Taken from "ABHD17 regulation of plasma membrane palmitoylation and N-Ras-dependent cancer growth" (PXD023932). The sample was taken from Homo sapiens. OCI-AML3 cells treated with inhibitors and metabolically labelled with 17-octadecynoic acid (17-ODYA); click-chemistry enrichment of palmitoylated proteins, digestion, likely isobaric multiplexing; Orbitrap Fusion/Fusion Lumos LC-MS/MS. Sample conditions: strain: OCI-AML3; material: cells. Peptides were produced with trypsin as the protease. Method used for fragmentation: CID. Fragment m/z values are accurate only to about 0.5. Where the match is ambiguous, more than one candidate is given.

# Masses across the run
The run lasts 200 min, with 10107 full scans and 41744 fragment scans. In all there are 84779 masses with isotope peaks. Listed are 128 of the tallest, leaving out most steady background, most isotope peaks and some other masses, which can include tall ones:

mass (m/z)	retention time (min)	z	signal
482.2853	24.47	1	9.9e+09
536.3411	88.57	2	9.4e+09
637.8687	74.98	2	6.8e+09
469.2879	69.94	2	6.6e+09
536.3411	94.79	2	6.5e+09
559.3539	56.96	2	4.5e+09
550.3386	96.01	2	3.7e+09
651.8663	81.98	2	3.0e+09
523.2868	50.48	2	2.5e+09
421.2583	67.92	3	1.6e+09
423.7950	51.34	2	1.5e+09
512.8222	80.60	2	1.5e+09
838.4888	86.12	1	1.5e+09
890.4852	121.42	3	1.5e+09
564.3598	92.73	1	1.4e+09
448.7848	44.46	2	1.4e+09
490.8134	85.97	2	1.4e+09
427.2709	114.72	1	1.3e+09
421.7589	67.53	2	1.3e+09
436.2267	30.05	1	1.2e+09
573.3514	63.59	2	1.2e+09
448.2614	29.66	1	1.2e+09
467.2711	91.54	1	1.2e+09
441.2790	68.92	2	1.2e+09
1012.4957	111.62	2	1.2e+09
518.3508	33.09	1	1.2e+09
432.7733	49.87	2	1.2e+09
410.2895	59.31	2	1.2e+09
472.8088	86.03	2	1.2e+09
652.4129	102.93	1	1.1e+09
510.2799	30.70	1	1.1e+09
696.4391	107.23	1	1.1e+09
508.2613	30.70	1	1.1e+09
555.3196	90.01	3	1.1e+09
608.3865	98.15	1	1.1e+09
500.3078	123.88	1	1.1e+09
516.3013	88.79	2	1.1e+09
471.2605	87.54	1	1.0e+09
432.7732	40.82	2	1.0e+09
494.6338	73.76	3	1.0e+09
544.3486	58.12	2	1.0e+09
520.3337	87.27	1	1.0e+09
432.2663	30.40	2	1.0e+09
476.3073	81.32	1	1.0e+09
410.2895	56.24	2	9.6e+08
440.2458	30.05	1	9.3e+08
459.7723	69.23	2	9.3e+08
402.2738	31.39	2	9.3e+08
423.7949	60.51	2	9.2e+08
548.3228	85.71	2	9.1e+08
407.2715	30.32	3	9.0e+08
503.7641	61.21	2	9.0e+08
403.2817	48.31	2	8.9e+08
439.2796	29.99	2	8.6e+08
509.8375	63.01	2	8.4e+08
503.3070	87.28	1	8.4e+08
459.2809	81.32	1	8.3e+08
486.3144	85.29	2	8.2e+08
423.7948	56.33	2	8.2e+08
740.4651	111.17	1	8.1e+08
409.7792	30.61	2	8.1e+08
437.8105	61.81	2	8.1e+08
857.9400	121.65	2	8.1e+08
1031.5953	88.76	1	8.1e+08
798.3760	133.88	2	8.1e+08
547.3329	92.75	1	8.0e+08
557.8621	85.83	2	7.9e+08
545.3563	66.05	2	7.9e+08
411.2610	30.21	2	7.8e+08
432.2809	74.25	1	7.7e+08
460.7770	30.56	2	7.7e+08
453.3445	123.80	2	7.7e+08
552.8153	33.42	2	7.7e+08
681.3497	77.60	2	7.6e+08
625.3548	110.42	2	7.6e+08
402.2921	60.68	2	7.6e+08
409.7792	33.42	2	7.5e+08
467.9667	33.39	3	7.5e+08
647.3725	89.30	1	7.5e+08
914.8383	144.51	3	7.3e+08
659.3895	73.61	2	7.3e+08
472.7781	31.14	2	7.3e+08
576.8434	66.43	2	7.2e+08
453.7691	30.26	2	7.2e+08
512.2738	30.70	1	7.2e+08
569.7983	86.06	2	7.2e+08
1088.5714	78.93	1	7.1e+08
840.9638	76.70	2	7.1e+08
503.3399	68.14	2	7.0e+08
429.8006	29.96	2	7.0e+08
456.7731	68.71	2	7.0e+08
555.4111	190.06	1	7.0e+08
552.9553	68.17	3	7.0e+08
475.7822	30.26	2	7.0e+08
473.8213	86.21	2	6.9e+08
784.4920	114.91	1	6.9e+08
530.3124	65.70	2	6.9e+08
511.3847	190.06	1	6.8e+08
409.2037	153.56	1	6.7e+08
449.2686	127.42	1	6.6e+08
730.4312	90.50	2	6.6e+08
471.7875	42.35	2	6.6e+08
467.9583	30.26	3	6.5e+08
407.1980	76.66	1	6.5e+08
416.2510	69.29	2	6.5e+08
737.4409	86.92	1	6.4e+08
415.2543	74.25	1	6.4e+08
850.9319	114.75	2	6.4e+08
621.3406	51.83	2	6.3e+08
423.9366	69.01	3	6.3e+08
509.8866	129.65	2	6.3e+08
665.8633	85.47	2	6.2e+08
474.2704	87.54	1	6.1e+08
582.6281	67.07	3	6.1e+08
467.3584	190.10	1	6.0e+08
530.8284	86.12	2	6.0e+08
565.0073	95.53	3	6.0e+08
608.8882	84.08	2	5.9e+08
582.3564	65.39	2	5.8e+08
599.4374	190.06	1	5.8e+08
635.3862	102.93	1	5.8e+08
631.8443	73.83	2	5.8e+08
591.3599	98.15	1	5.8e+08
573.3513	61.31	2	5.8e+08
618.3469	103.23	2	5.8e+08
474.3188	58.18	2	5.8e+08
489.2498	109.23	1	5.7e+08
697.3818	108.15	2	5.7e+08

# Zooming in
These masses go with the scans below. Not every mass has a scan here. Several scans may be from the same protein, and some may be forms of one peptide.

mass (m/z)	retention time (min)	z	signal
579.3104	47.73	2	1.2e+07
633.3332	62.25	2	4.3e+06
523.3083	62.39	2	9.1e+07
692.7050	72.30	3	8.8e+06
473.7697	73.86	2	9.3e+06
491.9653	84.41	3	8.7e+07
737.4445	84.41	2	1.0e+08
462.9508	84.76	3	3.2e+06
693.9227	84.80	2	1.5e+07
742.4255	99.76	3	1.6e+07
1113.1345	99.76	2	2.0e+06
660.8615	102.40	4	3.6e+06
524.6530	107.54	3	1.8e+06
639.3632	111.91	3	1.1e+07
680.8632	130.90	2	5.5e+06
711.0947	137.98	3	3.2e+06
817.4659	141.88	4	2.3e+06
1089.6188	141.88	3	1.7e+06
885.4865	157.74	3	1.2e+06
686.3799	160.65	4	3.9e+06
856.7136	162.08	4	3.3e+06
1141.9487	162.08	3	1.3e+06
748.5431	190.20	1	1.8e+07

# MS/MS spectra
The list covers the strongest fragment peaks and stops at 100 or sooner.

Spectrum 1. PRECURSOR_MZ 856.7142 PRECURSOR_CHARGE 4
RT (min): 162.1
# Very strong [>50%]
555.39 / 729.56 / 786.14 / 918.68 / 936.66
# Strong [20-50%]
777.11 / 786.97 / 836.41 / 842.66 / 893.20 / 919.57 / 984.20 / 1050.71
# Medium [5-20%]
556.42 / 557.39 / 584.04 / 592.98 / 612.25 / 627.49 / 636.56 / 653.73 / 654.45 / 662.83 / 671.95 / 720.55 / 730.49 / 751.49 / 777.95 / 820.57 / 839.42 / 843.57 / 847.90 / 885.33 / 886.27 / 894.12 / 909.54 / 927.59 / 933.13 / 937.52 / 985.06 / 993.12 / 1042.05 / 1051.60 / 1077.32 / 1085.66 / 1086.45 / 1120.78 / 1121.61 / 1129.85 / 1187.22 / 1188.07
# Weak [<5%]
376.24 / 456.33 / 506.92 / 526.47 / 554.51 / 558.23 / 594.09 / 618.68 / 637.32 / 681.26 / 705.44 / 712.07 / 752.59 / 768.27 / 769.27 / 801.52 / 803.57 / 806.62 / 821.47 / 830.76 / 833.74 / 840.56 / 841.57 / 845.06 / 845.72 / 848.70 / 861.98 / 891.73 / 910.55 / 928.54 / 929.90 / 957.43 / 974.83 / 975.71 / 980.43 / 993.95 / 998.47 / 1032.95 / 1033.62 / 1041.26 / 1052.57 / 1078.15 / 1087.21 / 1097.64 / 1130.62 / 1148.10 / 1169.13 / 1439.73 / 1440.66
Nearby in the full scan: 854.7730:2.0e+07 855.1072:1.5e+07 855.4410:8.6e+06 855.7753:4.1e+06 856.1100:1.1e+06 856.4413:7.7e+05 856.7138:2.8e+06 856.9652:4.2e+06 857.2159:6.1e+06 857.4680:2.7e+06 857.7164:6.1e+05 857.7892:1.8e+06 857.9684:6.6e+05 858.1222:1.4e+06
Best candidate: (tmt)-LLVPVNDADSADISTLLDASATLEEGHAK(tmt)
Posterior probability: 0.99
Ions assigned:
376.24,y1
456.33,b2
555.39,b3
556.42,b3+i
592.98,y9^2
627.49,b10^2 or y10-H2O^2
636.56,y10^2
671.95,y11^2
720.55,b12^2 or y12-H2O^2
729.56,y12^2
751.49,b5
777.11,b13^2
786.14,y13^2
820.57,b14^2
842.66,y14^2
893.20,y15^2
918.68,b16-H2O^2
927.59,b16^2 or y16-H2O^2
936.66,y16^2
984.20,b17^2 or y17-H2O^2
993.12,y17^2
1050.71,y18^2
1120.78,b20^2 or y20-H2O^2
1187.22,y21^2

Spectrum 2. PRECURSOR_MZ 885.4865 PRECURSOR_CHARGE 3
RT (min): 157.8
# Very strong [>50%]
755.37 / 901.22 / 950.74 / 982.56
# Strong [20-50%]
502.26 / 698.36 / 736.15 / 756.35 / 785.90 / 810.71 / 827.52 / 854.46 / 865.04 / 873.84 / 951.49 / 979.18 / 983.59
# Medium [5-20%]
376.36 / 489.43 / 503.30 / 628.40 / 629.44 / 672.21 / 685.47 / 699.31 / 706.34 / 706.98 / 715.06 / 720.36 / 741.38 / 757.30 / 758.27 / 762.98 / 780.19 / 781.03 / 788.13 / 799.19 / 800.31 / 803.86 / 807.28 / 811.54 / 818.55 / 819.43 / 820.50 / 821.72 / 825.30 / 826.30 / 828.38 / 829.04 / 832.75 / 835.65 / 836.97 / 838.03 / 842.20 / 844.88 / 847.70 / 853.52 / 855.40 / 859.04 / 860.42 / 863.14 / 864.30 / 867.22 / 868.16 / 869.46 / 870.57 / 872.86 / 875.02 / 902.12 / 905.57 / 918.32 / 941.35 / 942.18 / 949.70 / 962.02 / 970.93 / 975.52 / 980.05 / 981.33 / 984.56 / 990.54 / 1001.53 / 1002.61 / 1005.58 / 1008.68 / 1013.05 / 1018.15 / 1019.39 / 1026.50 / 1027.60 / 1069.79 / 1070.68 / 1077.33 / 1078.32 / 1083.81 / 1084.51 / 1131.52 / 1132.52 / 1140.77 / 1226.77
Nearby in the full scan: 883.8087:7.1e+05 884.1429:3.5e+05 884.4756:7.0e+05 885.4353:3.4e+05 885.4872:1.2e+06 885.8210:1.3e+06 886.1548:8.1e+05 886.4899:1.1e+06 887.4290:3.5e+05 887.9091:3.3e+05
Best candidate: (tmt)-ALTLGPAEPFQGLEFVGPVPTER
Posterior probability: 0.99
Ions assigned:
502.26,y4
503.30,y4+i
628.40,b4
629.44,b4+i
685.47,b5
698.36,y6
699.31,y6+i
715.06,y13^2
755.37,y7
756.35,y7+i
762.98,b13^2
827.52,b14^2
836.97,y15^2
853.52,b7
854.46,y8
855.40,y8+i
901.22,b15^2
950.74,b16^2
979.18,b17^2
982.56,b8
983.59,b8+i
1001.53,y9
1027.60,b18^2
1070.68,y20^2
1077.33,b19^2
1226.77,b10

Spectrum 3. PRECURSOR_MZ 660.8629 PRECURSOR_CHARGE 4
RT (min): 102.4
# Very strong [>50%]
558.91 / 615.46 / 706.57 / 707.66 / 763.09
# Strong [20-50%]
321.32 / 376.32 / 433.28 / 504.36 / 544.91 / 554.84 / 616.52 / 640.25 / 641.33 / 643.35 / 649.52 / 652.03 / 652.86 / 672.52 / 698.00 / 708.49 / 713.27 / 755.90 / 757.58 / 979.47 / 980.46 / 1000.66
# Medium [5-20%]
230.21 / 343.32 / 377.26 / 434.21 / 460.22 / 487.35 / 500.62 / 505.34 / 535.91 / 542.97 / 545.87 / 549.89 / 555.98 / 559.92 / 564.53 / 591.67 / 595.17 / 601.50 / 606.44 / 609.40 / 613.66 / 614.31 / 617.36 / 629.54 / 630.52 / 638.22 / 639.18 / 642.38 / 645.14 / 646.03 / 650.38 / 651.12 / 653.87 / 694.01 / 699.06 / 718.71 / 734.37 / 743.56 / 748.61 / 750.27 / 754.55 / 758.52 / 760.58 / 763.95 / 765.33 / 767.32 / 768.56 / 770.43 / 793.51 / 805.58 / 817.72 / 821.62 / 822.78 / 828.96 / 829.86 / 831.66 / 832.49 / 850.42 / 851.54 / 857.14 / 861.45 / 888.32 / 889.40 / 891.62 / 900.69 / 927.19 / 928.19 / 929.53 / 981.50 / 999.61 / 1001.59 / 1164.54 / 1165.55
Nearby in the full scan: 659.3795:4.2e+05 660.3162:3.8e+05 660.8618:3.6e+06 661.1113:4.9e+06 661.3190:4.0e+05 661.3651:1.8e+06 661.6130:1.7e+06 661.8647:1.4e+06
Best candidate: (tmt)-ITTTFGEHLNAVQASAEHQK(tmt)
Posterior probability: 0.99
Ions assigned:
321.32,y3^2
343.32,b1
376.32,y1
377.26,y1+i
487.35,y2-NH3
504.36,y2
505.34,y2+i
554.84,y13^3
558.91,b8^2
564.53,y8^2
615.46,b9^2
641.33,y3
642.38,y3+i
649.52,y10^2
672.52,b10^2
706.57,y11^2
713.27,b18^3
755.90,b19^3
757.58,b12^2
763.09,y12^2
770.43,y4
793.51,b5
821.62,b13^2
831.66,y13^2
850.42,b6
851.54,b6+i
857.14,b14^2
891.62,b15-H2O^2
900.69,b15^2
979.47,b7
980.46,b7+i
999.61,y7
1000.66,b17^2

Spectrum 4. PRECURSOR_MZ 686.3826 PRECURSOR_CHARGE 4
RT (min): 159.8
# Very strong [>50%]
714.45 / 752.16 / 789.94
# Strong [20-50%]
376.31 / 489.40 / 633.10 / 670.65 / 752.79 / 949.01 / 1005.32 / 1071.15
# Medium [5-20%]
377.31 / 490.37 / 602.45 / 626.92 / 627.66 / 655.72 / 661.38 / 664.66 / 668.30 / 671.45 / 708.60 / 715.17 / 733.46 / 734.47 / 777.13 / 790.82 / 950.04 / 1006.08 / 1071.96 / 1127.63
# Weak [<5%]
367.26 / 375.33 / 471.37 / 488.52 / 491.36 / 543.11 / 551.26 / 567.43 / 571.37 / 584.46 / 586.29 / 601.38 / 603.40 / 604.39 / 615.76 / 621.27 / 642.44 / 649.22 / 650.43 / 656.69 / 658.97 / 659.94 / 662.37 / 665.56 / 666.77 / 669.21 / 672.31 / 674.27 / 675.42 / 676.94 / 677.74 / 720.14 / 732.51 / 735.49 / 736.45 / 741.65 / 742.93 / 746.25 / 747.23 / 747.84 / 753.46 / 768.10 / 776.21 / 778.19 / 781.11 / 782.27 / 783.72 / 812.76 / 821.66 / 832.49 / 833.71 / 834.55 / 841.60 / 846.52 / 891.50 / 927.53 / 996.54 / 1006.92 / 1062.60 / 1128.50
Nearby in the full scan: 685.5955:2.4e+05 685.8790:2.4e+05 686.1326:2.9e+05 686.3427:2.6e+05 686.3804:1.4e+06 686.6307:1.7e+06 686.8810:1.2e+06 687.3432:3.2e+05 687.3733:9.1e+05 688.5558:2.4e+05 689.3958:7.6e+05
Best candidate: (tmt)-QMPFTEM(ox)SEENITIK(tmt)LK(tmt)
Posterior probability: 0.25
Close rivals: (tmt)-QM(ox)PFTEMSEENITIK(tmt)LK(tmt) (0.10)
The doubt is over which residue is modified.
Ions assigned, assuming the first:
376.31,y1
377.31,y1+i
489.40,y2 or b2
733.46,b4
734.47,b4+i
752.16,y15^3
834.55,b5
949.01,b14^2
1127.63,b15^2 or y15^2

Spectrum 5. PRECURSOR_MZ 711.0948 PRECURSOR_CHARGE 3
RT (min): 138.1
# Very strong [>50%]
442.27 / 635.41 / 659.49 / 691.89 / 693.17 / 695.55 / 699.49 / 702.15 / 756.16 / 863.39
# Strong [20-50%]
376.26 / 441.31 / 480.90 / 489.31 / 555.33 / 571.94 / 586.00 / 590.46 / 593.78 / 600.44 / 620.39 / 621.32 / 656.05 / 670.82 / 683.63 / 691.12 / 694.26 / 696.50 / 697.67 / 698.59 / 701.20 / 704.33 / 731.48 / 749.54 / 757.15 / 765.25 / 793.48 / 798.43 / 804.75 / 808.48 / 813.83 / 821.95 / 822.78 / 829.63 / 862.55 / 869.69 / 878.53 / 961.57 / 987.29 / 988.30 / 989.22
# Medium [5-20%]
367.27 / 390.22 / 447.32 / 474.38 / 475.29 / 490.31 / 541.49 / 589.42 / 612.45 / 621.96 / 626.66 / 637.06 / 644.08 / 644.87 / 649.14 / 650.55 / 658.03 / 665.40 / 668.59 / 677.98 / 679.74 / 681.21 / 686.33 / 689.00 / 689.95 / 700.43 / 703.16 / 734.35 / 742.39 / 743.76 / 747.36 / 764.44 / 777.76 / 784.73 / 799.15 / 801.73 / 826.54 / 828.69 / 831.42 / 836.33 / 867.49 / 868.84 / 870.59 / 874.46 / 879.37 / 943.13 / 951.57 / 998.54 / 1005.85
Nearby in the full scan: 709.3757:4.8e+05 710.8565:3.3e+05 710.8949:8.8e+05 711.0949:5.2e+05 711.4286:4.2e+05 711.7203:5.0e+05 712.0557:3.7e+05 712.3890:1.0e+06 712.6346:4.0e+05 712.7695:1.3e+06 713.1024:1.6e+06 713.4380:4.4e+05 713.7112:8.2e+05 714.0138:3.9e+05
Best candidate: (tmt)-EDEK(tmt)PLVLEMLK(tmt)
Posterior probability: 0.99
Ions assigned:
376.26,y1
474.38,b2
489.31,y2
490.31,y2+i
586.00,b6^2
620.39,y3
635.41,b7^2
691.89,b8^2
749.54,y4
765.25,y9^2
821.95,b10^2
829.63,y10^2
862.55,y5
878.53,b11^2
961.57,y6

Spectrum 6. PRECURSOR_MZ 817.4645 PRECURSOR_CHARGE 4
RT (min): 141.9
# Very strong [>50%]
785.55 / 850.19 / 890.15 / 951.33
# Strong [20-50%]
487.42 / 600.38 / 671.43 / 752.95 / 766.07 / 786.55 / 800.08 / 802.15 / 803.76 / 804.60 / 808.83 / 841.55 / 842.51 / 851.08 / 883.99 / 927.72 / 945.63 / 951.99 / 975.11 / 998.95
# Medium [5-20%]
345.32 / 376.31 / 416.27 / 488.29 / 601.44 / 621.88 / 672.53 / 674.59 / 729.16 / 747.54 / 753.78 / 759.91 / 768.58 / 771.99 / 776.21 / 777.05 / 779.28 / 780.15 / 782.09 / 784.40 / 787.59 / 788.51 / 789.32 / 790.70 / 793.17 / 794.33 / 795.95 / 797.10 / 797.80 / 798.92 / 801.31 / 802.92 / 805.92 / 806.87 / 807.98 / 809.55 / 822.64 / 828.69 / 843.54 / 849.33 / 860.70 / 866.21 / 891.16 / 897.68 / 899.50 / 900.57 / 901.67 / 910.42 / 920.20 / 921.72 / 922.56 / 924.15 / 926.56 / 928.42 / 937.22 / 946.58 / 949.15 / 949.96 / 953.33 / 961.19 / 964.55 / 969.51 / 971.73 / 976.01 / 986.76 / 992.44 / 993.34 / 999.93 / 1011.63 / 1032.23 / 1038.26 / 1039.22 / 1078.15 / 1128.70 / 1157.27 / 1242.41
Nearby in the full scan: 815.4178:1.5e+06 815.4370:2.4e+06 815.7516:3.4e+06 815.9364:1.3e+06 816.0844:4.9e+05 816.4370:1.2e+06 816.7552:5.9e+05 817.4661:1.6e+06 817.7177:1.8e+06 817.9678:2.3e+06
Best candidate: (tmt)-DGTLK(tmt)PGDTIIEPTSGNTGIGLALAAAVR
Posterior probability: 0.99
Ions assigned:
416.27,y4
487.42,y5
488.29,y5+i
600.38,y6
601.44,y6+i
621.88,b8^2
671.43,y7
729.16,b10^2
784.40,y8
841.55,y9
842.51,y9+i
949.15,b14^2
975.11,y28^3
1011.63,y11
1078.15,b17^2
1128.70,b18^2
1157.27,b19^2
1242.41,b21^2

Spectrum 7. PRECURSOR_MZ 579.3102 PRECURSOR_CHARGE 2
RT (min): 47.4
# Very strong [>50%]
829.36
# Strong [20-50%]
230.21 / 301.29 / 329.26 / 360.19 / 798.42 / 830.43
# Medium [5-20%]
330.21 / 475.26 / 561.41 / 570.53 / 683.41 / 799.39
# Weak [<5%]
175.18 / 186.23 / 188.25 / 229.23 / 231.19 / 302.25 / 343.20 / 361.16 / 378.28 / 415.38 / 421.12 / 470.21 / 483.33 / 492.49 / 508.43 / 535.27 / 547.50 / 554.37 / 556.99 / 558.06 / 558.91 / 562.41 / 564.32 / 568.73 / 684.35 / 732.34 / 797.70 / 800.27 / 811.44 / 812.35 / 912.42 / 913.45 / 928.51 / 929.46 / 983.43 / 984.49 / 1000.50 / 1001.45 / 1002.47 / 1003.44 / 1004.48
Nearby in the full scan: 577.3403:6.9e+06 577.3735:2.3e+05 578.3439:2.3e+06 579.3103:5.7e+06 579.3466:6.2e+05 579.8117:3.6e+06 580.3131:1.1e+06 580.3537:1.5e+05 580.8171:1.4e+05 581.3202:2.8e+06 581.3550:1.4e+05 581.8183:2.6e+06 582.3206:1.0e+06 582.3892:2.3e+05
Best candidate: (tmt)-VPGAEDNAR
Posterior probability: 0.99
Ions assigned:
301.29,a1
329.26,b1
343.20,y3-NH3
360.19,y3
361.16,y3+i
415.38,y8^2
475.26,y4
554.37,b4
570.53,prec-H2O^2
683.41,b5
684.35,b5+i
798.42,b6
799.39,b6+i
829.36,y8
830.43,y8+i
912.42,b7
913.45,b7+i
983.43,b8
984.49,b8+i

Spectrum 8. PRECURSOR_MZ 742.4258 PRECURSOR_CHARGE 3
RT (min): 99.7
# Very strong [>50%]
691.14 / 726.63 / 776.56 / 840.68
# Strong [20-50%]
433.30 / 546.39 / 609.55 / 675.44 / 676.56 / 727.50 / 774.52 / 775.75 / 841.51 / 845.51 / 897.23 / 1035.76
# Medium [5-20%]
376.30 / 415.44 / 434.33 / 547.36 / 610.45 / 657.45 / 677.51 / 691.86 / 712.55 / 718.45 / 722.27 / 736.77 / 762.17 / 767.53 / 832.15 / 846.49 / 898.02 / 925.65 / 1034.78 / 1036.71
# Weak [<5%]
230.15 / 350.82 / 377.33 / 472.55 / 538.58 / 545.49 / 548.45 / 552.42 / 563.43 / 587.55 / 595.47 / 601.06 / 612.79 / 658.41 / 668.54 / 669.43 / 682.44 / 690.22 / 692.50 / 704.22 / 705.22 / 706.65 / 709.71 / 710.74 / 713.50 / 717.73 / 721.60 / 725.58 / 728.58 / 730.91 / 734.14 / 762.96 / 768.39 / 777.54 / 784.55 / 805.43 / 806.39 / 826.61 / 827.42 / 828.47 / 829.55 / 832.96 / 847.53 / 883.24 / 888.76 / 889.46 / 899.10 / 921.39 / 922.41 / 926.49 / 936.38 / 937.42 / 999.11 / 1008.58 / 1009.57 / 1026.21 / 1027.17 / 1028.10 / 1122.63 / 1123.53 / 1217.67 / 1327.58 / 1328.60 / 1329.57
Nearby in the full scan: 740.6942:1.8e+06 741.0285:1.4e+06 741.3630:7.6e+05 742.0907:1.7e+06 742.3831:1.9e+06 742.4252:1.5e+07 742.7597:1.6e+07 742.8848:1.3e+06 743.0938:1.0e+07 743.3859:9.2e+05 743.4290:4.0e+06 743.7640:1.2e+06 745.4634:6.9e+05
Best candidate: (tmt)-K(tmt)LENC(cam)NYAVELGK(tmt)
Posterior probability: 0.90
Close rivals: (tmt)-K(tmt)IENC(cam)NYAVELGK(tmt) (0.05)
I/L variants: identical fragment masses.
Ions assigned, assuming the first:
350.82,b2^2
376.30,y1
377.33,y1+i
433.30,y2
434.33,y2+i
546.39,y3
547.36,y3+i
552.42,b5^2
587.55,b1
609.55,b6^2
657.45,y4-H2O
675.44,y4
691.14,b7^2
726.63,b8^2
736.77,prec-H2O^3
774.52,y5
775.75,b9^2
829.55,b3
840.68,b10^2
845.51,y6
846.49,y6+i
897.23,b11^2
925.65,b12^2 or b4-H2O
1008.58,y7
1122.63,y8
1217.67,b6

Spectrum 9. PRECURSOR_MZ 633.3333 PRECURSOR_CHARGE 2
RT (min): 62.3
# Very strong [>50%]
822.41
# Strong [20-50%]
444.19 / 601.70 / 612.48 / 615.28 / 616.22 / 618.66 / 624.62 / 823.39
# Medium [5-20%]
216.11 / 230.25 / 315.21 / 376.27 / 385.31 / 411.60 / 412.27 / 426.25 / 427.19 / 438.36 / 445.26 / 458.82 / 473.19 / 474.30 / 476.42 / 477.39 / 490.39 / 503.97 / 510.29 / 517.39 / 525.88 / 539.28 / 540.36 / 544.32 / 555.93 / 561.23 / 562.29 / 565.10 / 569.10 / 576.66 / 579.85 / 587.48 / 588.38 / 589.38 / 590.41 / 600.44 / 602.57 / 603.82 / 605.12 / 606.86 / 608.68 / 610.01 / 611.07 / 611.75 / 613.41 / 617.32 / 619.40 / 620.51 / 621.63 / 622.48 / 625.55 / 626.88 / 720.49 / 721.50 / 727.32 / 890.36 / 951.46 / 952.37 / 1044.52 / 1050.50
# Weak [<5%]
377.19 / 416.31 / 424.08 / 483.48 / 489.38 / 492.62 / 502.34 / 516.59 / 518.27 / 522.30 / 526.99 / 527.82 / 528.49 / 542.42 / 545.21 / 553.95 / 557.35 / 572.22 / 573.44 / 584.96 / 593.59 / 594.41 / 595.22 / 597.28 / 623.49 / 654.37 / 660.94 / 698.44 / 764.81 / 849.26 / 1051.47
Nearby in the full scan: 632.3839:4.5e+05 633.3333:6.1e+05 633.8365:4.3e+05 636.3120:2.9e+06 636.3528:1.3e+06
Best candidate: SQVEPADYK(tmt)
Posterior probability: 0.99
Ions assigned:
216.11,b2
315.21,b3
376.27,y1
377.19,y1+i
426.25,b4-H2O
444.19,b4
445.26,b4+i
522.30,y2-NH3
525.88,y7^2
539.28,y2
612.48,b6
613.41,b6+i
624.62,prec-H2O^2
654.37,y3
727.32,b7
822.41,y5
823.39,y5+i
890.36,b8
951.46,y6
952.37,y6+i
1050.50,y7
1051.47,y7+i

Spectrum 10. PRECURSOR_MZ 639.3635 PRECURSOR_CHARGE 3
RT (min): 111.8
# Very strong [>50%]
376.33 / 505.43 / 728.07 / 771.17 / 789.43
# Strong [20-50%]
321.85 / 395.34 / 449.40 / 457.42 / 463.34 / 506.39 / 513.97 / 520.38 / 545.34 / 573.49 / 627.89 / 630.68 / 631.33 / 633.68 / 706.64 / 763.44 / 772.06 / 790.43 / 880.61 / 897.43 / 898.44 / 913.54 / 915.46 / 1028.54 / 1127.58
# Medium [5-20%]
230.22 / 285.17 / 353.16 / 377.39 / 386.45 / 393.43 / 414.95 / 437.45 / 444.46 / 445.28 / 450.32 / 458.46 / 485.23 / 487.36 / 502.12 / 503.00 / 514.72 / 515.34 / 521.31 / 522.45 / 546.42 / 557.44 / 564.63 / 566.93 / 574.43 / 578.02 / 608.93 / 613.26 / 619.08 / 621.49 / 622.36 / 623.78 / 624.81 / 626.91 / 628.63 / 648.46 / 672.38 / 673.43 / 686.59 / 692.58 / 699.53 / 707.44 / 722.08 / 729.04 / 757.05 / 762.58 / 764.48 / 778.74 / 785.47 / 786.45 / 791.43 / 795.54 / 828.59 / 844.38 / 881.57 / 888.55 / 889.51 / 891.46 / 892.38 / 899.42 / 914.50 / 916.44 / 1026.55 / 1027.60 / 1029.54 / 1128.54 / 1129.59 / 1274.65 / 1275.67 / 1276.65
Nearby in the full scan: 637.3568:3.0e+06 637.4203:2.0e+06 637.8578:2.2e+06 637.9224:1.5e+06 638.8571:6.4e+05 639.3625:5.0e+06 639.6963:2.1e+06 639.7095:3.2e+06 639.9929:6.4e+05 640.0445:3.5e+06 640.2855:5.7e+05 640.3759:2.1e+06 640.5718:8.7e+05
Best candidate: (tmt)-MIAPEGSLVFHEK(tmt)
Posterior probability: 0.99
Ions assigned:
321.85,y3^2 or b4^2
376.33,y1
377.39,y1+i
395.34,y4^2
414.95,b6^2
449.40,b7-H2O^2
505.43,y2
514.72,b8^2
545.34,b3
546.42,b3+i
573.49,y8^2
633.68,prec-H2O^3
686.59,y10^2
706.64,b11^2
722.08,y11^2
771.17,b12^2
778.74,y12^2
789.43,y4
790.43,y4+i
828.59,b6
888.55,y5
897.43,b7-H2O
898.44,b7-H2O+i
915.46,b7
916.44,b7+i
1028.54,b8
1029.54,b8+i
1127.58,b9
1128.54,b9+i
1274.65,y9 or b10

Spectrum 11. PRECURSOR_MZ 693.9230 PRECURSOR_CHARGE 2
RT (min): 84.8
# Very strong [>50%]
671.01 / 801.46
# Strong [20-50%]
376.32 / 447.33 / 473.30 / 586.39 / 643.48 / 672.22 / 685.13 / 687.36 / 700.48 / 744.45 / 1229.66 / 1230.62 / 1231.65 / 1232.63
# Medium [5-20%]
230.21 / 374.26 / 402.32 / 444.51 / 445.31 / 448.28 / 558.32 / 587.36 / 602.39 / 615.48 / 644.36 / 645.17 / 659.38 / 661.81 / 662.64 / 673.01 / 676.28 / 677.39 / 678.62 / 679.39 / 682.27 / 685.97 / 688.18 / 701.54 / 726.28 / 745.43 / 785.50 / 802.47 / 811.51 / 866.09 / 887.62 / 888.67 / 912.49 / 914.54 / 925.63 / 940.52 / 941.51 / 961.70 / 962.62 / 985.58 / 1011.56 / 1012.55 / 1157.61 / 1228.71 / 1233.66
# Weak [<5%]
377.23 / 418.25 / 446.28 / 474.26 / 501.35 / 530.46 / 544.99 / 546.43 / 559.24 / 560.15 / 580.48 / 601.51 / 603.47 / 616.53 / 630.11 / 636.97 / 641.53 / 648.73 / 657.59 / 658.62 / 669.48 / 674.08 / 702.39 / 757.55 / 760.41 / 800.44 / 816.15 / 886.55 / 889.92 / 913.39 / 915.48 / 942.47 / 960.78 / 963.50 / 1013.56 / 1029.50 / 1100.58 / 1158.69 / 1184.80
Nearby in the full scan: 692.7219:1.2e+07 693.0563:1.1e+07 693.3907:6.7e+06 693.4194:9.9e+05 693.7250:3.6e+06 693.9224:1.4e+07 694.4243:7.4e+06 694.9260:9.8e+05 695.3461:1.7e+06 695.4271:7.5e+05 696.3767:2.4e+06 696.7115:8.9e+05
Best candidate: (tmt)-GS(fo)AITGPVAK(tmt)
Posterior probability: 0.85
Ions assigned:
374.26,a2
376.32,y1
377.23,y1+i
402.32,b2
445.31,a3
447.33,y2
448.28,y2+i
473.30,b3
474.26,b3+i
546.43,y3
558.32,a4
586.39,b4
587.36,b4+i
643.48,y4
644.36,y4+i
659.38,a5
669.48,b5-H2O
685.13,prec-H2O^2
687.36,b5
688.18,b5+i
700.48,y5
701.54,y5+i
744.45,b6
745.43,b6+i
801.46,y6
802.47,y6+i
914.54,y7
915.48,y7+i
940.52,b8
941.51,b8+i
985.58,y8
1011.56,b9
1012.55,b9+i
1100.58,y9

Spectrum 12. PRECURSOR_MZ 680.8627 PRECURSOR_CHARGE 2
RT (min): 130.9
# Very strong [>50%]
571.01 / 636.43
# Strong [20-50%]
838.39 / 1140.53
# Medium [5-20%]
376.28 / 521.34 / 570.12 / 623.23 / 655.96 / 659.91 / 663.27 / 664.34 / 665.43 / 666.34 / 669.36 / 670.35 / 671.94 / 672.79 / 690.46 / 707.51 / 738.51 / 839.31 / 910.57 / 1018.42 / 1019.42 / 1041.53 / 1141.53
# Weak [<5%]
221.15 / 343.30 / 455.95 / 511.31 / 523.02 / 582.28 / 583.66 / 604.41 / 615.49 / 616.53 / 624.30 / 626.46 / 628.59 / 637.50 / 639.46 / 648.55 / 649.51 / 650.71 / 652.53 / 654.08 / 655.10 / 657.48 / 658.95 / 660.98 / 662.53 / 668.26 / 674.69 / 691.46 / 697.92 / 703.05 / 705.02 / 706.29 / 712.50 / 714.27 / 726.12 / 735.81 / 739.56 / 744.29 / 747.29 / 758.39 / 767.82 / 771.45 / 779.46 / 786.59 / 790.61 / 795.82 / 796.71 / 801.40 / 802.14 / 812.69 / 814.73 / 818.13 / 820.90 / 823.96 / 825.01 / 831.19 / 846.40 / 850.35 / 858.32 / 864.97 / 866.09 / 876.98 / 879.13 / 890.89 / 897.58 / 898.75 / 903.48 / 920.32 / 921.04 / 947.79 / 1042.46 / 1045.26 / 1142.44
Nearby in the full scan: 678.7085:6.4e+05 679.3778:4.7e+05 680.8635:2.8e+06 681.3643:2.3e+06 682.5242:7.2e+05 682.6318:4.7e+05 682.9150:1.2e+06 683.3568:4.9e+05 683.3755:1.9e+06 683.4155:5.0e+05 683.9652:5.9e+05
Best candidate: (tmt)-LPAAGVGDMVMA
Posterior probability: 0.90
Ions assigned:
221.15,y2
343.30,b1
511.31,b3
582.28,b4
623.23,y6
639.46,b5
671.94,prec-H2O^2
738.51,b6
739.56,b6+i
850.35,y9
910.57,b8
1018.42,y11
1019.42,y11+i
1041.53,b9
1042.46,b9+i
1140.53,b10
1141.53,b10+i

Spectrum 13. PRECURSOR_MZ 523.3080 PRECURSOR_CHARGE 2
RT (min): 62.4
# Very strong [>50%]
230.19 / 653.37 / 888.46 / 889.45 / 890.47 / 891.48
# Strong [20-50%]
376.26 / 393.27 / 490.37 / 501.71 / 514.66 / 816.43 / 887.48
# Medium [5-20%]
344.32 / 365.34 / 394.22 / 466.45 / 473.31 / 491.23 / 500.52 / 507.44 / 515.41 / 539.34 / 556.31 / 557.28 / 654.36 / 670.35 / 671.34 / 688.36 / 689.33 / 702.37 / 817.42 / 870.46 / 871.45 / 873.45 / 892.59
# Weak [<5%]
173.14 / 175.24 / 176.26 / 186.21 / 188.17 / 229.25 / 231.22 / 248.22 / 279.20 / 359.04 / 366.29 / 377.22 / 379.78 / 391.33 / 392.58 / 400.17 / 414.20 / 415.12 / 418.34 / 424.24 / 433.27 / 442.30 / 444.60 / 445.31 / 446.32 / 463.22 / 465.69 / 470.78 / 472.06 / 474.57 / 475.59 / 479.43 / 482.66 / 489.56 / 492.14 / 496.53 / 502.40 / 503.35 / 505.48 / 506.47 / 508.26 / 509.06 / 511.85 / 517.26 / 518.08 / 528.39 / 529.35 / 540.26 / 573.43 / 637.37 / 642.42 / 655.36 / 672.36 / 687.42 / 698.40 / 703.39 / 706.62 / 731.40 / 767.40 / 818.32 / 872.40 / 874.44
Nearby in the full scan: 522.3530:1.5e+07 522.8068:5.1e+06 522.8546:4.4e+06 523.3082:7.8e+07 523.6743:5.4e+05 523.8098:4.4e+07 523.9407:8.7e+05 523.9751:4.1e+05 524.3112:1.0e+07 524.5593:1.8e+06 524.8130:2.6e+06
Best candidate: no reliable match

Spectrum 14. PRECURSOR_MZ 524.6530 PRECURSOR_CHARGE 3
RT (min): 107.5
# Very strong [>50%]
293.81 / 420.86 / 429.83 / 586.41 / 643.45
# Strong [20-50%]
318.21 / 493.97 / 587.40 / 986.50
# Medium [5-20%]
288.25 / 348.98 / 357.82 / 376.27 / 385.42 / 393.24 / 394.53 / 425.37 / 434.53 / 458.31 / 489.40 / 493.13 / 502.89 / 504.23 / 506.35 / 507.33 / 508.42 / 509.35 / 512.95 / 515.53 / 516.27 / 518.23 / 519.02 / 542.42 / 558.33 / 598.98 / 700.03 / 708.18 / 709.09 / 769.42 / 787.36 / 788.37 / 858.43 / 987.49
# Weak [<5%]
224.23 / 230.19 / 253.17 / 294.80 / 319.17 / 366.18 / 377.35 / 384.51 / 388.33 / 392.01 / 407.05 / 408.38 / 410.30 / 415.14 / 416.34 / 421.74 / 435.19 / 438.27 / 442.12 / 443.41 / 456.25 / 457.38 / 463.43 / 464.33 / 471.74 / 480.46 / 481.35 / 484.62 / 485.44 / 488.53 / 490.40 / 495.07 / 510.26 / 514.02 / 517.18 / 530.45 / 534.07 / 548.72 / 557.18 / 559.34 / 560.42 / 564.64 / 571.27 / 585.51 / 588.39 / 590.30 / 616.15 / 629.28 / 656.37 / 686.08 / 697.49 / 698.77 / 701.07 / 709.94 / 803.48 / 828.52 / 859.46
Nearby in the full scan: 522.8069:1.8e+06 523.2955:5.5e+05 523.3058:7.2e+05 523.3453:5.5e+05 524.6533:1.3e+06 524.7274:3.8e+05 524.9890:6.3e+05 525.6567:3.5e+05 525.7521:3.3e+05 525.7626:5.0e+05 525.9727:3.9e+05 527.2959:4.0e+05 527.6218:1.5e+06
Best candidate: (tmt)-LLS(fo)ESAQPLK(tmt)
Posterior probability: 0.75
Close rivals: (tmt)-LLSES(fo)AQPLK(tmt) (0.10)
The doubt is over which residue is modified.
Ions assigned, assuming the first:
293.81,y3^2
357.82,y4^2
376.27,y1
377.35,y1+i
393.24,y5^2
420.86,b6-H2O^2
429.83,b6^2
438.27,b2-H2O
456.25,b2
489.40,y2
490.40,y2+i
493.97,b7^2
542.42,b8^2
571.27,b3
586.41,y3
587.40,y3+i
598.98,b9^2
787.36,b5
788.37,b5+i
858.43,b6
859.46,b6+i
986.50,b7
987.49,b7+i

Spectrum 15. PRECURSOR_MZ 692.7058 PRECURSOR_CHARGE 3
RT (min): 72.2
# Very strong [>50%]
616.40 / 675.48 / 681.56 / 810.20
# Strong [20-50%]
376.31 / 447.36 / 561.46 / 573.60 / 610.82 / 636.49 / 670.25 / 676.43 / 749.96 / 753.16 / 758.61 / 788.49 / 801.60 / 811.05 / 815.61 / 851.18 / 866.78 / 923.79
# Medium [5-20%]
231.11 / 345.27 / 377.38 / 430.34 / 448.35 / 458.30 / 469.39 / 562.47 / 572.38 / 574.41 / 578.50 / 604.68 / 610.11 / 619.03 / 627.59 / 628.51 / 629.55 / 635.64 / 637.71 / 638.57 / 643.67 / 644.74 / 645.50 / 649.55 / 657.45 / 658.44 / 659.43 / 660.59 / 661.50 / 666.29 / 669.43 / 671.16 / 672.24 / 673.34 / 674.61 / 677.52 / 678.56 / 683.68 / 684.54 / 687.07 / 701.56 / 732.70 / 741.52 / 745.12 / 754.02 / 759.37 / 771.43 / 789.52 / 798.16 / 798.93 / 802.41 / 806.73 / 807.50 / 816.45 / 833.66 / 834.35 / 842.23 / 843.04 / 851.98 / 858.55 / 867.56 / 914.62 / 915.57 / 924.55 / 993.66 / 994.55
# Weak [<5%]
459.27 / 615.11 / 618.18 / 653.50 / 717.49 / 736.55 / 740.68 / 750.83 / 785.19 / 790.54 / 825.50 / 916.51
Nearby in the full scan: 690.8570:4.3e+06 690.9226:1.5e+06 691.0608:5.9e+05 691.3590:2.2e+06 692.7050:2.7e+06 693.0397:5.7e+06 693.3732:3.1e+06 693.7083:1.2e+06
Best candidate: TENLNDDEK(tmt)LNNAK(tmt)
Posterior probability: 0.99
Ions assigned:
231.11,b2
345.27,b3
376.31,y1
377.38,y1+i
447.36,y2
448.35,y2+i
458.30,b4
561.46,y3
562.47,y3+i
572.38,b5
573.60,y6^2
616.40,y12^3
657.45,y4-H2O
658.44,y4-NH3
675.48,y4
676.43,y4+i
701.56,b10^2
753.16,y9^2
758.61,b11^2
788.49,y5
810.20,y10^2
815.61,b12^2
851.18,b13^2
866.78,y11^2
923.79,y12^2

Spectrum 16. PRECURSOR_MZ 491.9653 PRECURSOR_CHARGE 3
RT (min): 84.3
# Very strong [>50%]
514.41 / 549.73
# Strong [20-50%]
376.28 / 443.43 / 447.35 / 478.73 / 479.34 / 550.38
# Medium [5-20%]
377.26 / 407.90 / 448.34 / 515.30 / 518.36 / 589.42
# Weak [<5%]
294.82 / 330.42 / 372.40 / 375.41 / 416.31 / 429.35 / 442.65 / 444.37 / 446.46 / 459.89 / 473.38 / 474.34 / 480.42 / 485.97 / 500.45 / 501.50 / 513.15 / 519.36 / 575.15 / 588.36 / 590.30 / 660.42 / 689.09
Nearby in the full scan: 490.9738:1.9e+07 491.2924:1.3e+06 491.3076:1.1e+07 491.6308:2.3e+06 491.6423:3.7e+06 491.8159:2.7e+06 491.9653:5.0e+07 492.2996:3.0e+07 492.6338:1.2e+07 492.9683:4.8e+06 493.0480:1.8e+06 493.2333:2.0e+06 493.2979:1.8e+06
Best candidate: (tmt)-GTAAAAAAAAAAK(tmt)
Posterior probability: 0.90
Ions assigned:
376.28,y1
377.26,y1+i
407.90,b8^2
429.35,y2-H2O
443.43,b9^2
447.35,y2
448.34,y2+i
478.73,b10^2
500.45,y3-H2O
501.50,y3-H2O+i
514.41,b11^2
518.36,y3
519.36,y3+i
549.73,b12^2
589.42,y4
590.30,y4+i

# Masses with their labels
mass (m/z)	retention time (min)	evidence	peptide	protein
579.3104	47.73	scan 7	(tmt)-VPGAEDNAR	TNFRSF10D
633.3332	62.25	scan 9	SQVEPADYK(tmt)	PITPNB
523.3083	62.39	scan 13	unlabelled	-
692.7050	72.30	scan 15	TENLNDDEK(tmt)LNNAK(tmt)	LCP1
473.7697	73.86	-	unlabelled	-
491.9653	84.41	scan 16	(tmt)-GTAAAAAAAAAAK(tmt)	RPL14
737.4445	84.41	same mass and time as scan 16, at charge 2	(tmt)-GTAAAAAAAAAAK(tmt)	RPL14
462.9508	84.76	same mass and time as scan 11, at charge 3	(tmt)-GS(fo)AITGPVAK(tmt)	RPL23
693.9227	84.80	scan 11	(tmt)-GS(fo)AITGPVAK(tmt)	RPL23
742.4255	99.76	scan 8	(tmt)-K(tmt)LENC(cam)NYAVELGK(tmt)	LCP1 (or a close relative)
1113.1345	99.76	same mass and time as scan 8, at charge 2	(tmt)-K(tmt)LENC(cam)NYAVELGK(tmt)	LCP1 (or a close relative)
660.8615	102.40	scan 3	(tmt)-ITTTFGEHLNAVQASAEHQK(tmt)	NDC1
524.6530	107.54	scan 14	(tmt)-LLS(fo)ESAQPLK(tmt) (site uncertain)	TMX1
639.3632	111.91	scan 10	(tmt)-MIAPEGSLVFHEK(tmt)	PITPNB
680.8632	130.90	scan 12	(tmt)-LPAAGVGDMVMA	RPL23
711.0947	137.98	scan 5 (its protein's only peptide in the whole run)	(tmt)-EDEK(tmt)PLVLEMLK(tmt)	NAT14 (rests on one peptide)
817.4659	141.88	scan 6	(tmt)-DGTLK(tmt)PGDTIIEPTSGNTGIGLALAAAVR	CBS
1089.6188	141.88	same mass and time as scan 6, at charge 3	(tmt)-DGTLK(tmt)PGDTIIEPTSGNTGIGLALAAAVR	CBS
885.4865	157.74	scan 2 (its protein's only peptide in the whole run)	(tmt)-ALTLGPAEPFQGLEFVGPVPTER	RAB44 (rests on one peptide)
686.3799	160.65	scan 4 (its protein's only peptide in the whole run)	(tmt)-QMPFTEM(ox)SEENITIK(tmt)LK(tmt) (only a guess)	MSH2, if the peptide is right (rests on one peptide)
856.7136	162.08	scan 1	(tmt)-LLVPVNDADSADISTLLDASATLEEGHAK(tmt)	TNFRSF10D
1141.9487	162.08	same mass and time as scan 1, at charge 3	(tmt)-LLVPVNDADSADISTLLDASATLEEGHAK(tmt)	TNFRSF10D
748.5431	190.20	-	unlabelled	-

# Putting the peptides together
- Scans 1 and 7: 2 peptides of Tumor necrosis factor receptor superfamily member 10D (TNFRSF10D, Q9UBN6). These scans cover residues 268-276 and 331-359 of its 386 residues.
- Scans 8 and 15: 2 peptides of Plastin-2 (LCP1, P13796). These scans cover residues 456-468 and 571-584 of its 627 residues. 1 of the peptides could also come from a close relative.
- Scans 9 and 10: 2 peptides of Phosphatidylinositol transfer protein beta isoform (PITPNB, P48739). These scans cover residues 74-86 and 147-155 of its 271 residues.
- Scans 11 and 12: 2 peptides of Large ribosomal subunit protein uL14 (RPL23, P62829). These scans cover residues 52-63 and 114-123 of its 140 residues.